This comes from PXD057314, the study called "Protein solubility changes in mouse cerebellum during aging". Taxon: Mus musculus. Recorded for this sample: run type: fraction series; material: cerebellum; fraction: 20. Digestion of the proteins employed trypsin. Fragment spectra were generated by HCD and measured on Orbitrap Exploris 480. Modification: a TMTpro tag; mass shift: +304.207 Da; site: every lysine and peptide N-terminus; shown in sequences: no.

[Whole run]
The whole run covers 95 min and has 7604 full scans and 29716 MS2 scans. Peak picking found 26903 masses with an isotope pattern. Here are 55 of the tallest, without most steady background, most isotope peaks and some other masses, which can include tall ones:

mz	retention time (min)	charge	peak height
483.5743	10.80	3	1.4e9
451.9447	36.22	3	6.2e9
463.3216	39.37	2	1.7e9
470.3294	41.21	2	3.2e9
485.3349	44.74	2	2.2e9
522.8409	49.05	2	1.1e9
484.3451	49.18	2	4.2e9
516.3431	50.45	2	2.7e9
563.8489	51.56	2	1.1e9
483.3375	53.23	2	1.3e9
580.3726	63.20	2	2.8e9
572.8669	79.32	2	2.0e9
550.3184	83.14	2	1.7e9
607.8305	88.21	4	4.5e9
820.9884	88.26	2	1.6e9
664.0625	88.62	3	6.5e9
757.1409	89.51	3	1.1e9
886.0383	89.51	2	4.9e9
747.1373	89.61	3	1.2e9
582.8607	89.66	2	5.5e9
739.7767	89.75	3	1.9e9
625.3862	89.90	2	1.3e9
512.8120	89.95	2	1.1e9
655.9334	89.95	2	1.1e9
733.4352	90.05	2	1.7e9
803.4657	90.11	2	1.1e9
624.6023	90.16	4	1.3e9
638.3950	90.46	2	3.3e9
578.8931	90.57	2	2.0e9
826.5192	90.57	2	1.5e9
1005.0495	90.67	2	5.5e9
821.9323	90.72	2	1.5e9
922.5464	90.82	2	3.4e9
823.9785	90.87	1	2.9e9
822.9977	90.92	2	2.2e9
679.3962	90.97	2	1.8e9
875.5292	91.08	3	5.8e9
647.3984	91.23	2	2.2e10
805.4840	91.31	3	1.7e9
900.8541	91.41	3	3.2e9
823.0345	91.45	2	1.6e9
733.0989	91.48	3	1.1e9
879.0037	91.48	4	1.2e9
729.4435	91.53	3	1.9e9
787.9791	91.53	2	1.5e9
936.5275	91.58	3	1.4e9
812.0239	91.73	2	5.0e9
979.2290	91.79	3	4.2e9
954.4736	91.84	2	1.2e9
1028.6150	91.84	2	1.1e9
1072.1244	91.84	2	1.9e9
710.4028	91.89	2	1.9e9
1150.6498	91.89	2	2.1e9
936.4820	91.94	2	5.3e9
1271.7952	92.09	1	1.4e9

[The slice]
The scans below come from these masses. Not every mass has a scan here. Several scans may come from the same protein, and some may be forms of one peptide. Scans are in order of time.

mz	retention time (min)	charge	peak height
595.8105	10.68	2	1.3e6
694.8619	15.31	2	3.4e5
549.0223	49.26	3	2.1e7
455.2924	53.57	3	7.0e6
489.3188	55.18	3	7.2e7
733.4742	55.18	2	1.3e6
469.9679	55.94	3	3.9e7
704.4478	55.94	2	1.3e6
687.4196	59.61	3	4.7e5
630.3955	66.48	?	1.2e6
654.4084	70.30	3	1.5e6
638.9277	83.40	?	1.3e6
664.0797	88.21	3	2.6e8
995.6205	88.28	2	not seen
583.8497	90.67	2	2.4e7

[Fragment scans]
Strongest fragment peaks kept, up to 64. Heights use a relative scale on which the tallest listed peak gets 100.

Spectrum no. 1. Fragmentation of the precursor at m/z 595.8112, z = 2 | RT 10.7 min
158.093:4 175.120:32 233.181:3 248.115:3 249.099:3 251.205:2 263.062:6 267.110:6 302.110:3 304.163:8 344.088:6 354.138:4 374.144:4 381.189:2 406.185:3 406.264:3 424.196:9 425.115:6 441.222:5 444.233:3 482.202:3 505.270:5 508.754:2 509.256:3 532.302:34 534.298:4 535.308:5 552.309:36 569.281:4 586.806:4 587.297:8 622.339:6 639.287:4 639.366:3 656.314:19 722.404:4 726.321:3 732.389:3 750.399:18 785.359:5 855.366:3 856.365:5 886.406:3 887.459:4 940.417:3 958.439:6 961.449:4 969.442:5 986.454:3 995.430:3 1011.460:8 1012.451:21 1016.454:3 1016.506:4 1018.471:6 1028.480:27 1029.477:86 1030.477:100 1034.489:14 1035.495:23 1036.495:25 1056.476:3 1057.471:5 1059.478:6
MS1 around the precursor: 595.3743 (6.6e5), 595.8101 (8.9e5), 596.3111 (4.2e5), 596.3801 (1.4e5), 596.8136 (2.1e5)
Assignment: TESQHER 0.99
Assigned peaks:
y1 175.120
y2 304.163
y3 441.222
y4 569.281
y5 656.314
y6 785.359
b1 406.264
b2 535.308
b3 622.339
b4 750.399
b5 887.459
b5++ 444.233
b6 1016.506
b6++ 508.754
y1-NH3 158.093
y3-NH3 424.196
y5-NH3 639.287
b4-H2O 732.389
a4 722.404
precursor-H2O++ 586.806
precursor-NH3++ 587.297
int. ESQH 482.202
b6++ iso1 509.256

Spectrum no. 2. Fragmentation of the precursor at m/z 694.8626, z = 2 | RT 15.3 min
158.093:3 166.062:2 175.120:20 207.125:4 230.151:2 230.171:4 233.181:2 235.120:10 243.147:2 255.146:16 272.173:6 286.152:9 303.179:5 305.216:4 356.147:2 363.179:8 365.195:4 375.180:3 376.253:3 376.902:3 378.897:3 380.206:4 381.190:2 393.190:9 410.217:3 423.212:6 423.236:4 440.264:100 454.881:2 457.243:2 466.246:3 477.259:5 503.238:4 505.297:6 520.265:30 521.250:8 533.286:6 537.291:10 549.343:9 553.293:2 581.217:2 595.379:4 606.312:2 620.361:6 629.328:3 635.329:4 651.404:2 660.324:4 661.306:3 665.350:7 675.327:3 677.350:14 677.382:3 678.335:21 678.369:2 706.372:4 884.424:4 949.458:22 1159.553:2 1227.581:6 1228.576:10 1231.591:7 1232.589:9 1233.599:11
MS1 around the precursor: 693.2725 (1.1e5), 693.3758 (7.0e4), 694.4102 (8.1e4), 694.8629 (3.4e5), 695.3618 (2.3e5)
Assignment: AESNQDPAPR 0.98
Assigned peaks:
y1 175.120
y2 272.173
y4 440.264
y8 884.424
b1 376.253
b2 505.297
b4 706.372
b6 949.458
y1-NH3 158.093
y2-NH3 255.146
y4-NH3 423.236
tag ion 305.216

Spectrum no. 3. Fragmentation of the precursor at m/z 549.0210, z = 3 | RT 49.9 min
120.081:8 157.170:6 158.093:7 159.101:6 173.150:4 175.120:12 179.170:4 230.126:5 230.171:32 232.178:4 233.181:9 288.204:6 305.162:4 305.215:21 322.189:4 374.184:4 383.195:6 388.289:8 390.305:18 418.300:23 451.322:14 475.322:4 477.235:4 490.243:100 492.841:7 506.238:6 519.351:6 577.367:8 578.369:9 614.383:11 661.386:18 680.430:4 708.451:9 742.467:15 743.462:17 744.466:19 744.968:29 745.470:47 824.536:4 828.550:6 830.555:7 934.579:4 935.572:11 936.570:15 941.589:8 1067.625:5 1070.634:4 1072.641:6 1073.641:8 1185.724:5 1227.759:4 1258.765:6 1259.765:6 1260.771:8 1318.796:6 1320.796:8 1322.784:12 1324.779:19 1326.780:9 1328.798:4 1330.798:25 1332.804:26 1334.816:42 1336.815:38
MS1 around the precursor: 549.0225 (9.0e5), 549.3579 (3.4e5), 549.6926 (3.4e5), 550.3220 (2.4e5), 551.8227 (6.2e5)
Assignment: IGADTKK 0.85; or anything else 0.15
Assigned peaks:
y1 451.322
y3++ 492.841
y6 1227.759
y6++ 614.383
b1 418.300
b2 475.322
b4 661.386
a1 390.305
tag ion 305.215

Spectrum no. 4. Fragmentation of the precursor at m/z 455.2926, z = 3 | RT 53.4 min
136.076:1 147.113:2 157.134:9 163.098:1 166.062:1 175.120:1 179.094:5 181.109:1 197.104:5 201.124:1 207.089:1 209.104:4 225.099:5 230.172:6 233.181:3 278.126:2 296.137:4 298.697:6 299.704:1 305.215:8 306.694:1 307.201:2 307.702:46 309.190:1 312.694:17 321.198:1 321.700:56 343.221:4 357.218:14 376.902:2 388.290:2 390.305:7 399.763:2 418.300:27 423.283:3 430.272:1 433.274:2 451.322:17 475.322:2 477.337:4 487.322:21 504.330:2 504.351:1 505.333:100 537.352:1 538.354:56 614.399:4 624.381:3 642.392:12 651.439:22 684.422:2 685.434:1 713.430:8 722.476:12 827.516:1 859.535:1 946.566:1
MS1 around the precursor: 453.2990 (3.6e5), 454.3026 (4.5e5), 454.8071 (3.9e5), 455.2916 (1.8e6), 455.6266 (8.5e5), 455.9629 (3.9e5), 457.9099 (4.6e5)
Assignment: LSHAISK 0.99
Assigned peaks:
y1 451.322
y2 538.354
y3 651.439
y4 722.476
y5 859.535
y5++ 430.272
y6 946.566
b1 418.300
b2 505.333
b3 642.392
b3++ 321.700
b4 713.430
b4++ 357.218
b2-H2O 487.322
b3-H2O 624.381
b3-H2O++ 312.694
a1 390.305
a2 477.337
a3 614.399
a4 685.434
int. HA-CO 181.109
int. SH-CO 197.104
int. IS 201.124
int. SH-H2O 207.089
int. HA 209.104
int. SH 225.099
int. SHA-H2O 278.126
int. SHA 296.137
tag ion 305.215

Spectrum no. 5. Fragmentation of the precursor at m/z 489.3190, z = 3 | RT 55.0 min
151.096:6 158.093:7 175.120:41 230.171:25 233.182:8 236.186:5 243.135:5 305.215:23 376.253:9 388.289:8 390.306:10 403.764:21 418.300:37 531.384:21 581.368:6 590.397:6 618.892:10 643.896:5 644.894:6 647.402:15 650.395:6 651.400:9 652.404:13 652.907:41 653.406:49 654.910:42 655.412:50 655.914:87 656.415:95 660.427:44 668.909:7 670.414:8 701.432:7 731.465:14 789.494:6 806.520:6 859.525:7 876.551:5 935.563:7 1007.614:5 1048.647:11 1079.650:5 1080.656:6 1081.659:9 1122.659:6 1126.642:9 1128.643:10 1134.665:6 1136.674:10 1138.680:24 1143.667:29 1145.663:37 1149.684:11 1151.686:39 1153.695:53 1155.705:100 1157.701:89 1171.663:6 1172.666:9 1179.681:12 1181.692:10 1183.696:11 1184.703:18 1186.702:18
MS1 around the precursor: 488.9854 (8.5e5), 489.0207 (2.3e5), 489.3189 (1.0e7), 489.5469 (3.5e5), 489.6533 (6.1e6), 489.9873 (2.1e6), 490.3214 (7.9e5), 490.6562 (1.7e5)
Assignment: LLEAQKR 0.95
Assigned peaks:
y1 175.120
y4 806.520
y4++ 403.764
y5 935.563
y6 1048.647
b1 418.300
b2 531.384
b3 660.427
b4 731.465
b5 859.525
y1-NH3 158.093
y2-NH3 590.397
y4-NH3 789.494
a1 390.306
tag ion 305.215

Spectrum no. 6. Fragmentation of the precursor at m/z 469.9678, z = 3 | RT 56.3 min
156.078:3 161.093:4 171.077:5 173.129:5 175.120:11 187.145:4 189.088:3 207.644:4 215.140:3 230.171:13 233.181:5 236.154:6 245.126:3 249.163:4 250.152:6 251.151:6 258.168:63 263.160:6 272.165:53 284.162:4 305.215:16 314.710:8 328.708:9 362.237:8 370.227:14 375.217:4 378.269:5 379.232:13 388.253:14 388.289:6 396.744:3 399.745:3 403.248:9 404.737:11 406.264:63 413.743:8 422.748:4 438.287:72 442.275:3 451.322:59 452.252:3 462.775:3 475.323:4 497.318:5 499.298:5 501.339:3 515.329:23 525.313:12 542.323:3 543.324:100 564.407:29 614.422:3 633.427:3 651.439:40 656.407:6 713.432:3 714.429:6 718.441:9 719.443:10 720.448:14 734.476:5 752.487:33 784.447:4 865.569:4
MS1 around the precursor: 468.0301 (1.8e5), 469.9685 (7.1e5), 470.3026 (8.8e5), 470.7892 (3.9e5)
Assignment: THLTSLK 0.99
Assigned peaks:
y1 451.322
y2 564.407
y3 651.439
y4 752.487
y5 865.569
b1 406.264
b2 543.324
b2++ 272.165
b3 656.407
b3++ 328.708
b4++ 379.232
b5++ 422.748
y3-H2O 633.427
y4-H2O 734.476
b2-H2O 525.313
b2-H2O++ 263.160
b4-H2O++ 370.227
b5-H2O++ 413.743
a1 378.269
a2 515.329
int. TS-CO 161.093
int. TS-H2O 171.077
int. LT-CO 187.145
int. TS 189.088
int. LT 215.140
int. HL 251.151
tag ion 305.215

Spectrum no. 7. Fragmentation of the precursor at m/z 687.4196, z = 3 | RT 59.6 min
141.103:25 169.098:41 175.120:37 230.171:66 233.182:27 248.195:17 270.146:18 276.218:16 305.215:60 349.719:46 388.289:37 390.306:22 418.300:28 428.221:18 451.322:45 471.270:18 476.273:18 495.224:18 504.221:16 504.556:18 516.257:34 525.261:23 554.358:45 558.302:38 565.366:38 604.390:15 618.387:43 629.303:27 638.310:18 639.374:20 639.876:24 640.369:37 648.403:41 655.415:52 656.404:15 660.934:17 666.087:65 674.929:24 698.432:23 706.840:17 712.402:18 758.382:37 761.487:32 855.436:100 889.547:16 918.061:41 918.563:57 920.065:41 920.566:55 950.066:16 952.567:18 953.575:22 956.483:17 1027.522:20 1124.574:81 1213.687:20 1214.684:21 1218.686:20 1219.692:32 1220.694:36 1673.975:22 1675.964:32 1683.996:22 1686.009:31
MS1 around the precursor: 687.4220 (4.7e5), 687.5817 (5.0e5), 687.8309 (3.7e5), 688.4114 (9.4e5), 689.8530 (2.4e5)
Assignment: IKQEQLM(ox)NK 0.90
Assigned peaks:
y1 451.322
y2 565.366
y3 712.402
b1 418.300
b4++ 554.358
b5++ 618.387
b6++ 674.929
y3-CH4SO 648.403
y4-CH4SO 761.487
y5-CH4SO 889.547
a1 390.306
precursor-CH4SO+++ 666.087
tag ion 305.215

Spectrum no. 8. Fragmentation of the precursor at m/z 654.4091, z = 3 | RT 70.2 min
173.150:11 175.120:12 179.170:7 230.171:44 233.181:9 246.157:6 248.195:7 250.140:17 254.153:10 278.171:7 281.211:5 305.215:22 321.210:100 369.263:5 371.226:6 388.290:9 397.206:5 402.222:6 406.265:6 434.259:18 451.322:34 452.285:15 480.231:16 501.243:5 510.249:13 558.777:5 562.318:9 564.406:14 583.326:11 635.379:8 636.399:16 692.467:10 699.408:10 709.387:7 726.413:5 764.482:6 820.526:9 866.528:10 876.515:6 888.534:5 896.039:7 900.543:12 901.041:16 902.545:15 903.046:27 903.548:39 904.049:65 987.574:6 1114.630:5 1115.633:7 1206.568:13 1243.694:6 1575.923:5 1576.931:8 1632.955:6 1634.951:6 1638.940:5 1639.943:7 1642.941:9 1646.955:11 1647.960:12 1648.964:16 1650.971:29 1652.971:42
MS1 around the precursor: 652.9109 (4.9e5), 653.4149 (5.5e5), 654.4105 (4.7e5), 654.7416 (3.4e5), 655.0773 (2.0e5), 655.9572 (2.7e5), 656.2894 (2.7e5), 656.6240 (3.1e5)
Assignment: EQFKQQLK 0.90
Assigned peaks:
y1 451.322
y2 564.406
y3 692.467
y4 820.526
y7++ 764.482
b1 434.259
b2 562.318
b3 709.387
b5++ 635.379
b6++ 699.408
a1 406.265
tag ion 305.215

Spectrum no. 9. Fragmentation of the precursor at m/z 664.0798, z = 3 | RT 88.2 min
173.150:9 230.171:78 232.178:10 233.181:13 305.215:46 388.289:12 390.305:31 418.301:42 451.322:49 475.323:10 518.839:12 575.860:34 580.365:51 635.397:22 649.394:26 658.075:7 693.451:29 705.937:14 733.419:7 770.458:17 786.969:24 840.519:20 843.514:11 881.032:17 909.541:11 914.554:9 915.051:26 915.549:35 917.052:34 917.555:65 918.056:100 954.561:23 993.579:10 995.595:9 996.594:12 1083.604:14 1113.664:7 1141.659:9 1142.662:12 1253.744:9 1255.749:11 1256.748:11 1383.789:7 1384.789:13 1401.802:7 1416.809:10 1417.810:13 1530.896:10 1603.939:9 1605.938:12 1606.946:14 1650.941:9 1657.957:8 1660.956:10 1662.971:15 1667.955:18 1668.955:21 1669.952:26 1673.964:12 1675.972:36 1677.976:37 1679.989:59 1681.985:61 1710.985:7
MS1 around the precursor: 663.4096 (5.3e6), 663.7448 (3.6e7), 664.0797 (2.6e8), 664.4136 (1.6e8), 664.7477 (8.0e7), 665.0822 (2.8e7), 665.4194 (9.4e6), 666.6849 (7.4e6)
Assignment: IGKENFIEK 0.99
Assigned peaks:
y1 451.322
y2 580.365
y3 693.451
y4 840.519
y5 954.561
y6 1083.604
y8++ 786.969
b1 418.301
b2 475.323
b4++ 518.839
b5++ 575.860
b6++ 649.394
b7++ 705.937
b8++ 770.458
a1 390.305
precursor-H2O+++ 658.075
int. GKEN 733.419
tag ion 305.215

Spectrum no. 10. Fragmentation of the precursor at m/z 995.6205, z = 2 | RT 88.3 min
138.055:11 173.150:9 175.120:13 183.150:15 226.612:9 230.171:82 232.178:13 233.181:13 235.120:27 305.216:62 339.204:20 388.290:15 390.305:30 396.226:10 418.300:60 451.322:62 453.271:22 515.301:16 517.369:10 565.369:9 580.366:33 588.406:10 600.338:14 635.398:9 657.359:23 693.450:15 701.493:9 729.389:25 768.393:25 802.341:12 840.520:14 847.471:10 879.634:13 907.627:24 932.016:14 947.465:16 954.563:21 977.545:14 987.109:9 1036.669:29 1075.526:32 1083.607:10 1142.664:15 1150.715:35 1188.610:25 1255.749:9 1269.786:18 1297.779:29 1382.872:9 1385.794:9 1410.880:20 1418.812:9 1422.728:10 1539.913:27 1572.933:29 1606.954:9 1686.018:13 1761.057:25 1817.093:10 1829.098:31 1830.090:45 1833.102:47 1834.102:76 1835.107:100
The same neutral mass as scan 9, at another charge and at about the same time. The peaks in common include that scan's b1, y1, y2, y3, y4, y5 and y6.
Assignment: IGKENFIEK 0.99
Assigned peaks:
y1 451.322
y2 580.366
y3 693.450
y4 840.520
y5 954.563
y6 1083.607
y8 1572.933
b1 418.300
b3 907.627
b4 1036.669
b5 1150.715
b6 1297.779
b7 1410.880
b8 1539.913
a1 390.305
a3 879.634
a6 1269.786
a7 1382.872
precursor-NH3++ 987.109
tag ion 305.216

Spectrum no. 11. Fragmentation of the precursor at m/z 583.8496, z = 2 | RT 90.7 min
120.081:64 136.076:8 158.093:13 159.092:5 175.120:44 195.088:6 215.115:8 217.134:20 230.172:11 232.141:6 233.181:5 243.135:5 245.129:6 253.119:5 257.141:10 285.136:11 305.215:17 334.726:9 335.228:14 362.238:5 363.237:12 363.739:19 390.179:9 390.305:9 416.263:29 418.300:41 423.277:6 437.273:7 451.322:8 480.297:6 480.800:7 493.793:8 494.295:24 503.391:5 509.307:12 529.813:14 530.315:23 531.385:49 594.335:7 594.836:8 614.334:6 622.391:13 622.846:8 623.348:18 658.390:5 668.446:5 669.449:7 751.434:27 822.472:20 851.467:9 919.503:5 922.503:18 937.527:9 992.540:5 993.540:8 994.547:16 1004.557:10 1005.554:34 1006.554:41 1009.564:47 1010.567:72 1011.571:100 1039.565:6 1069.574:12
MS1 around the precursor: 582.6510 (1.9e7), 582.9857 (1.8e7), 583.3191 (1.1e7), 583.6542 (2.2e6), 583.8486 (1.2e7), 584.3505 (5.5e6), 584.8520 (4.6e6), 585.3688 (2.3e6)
Assignment: GFLEALGR 0.99
Assigned peaks:
y1 175.120
y2 232.141
y4 416.263
y6 658.390
b1 362.238
b2 509.307
b3 622.391
b4 751.434
b5 822.472
y1-NH3 158.093
y2-NH3 215.115
F immonium 120.081
tag ion 305.215

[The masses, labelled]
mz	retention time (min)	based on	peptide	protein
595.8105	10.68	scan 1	TESQHER	Taok2 (or a close relative)
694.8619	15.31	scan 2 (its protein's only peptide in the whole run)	AESNQDPAPR	Mapk8ip1 (rests on one peptide)
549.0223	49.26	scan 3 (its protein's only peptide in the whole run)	IGADTKK	Idi2 (or a close relative) (rests on one peptide)
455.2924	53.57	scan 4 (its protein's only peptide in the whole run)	LSHAISK	Dtnb (rests on one peptide)
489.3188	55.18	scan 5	LLEAQKR	Taok2 (or a close relative)
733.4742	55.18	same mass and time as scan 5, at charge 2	LLEAQKR	Taok2 (or a close relative)
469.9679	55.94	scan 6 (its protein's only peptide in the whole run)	THLTSLK	Tsn (rests on one peptide)
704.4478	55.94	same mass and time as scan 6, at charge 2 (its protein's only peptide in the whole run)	THLTSLK	Tsn (rests on one peptide)
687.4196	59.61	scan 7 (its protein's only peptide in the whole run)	IKQEQLM(ox)NK	Mrps15 (rests on one peptide)
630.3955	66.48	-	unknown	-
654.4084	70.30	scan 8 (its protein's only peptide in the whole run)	EQFKQQLK	Prpf3 (rests on one peptide)
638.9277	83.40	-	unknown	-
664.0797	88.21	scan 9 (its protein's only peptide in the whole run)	IGKENFIEK	Uso1 (rests on one peptide)
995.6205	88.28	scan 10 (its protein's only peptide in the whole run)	IGKENFIEK	Uso1 (rests on one peptide)
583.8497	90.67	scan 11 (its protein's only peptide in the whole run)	GFLEALGR	Nt5c1a (rests on one peptide)

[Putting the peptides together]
- Scans 1 and 5: 2 peptides of Isoform 2 of Serine/threonine-protein kinase TAO2 (Taok2, Q6ZQ29-2). These scans cover residues 586-592 and 858-864 of its 1055 residues. Each could also come from a close relative.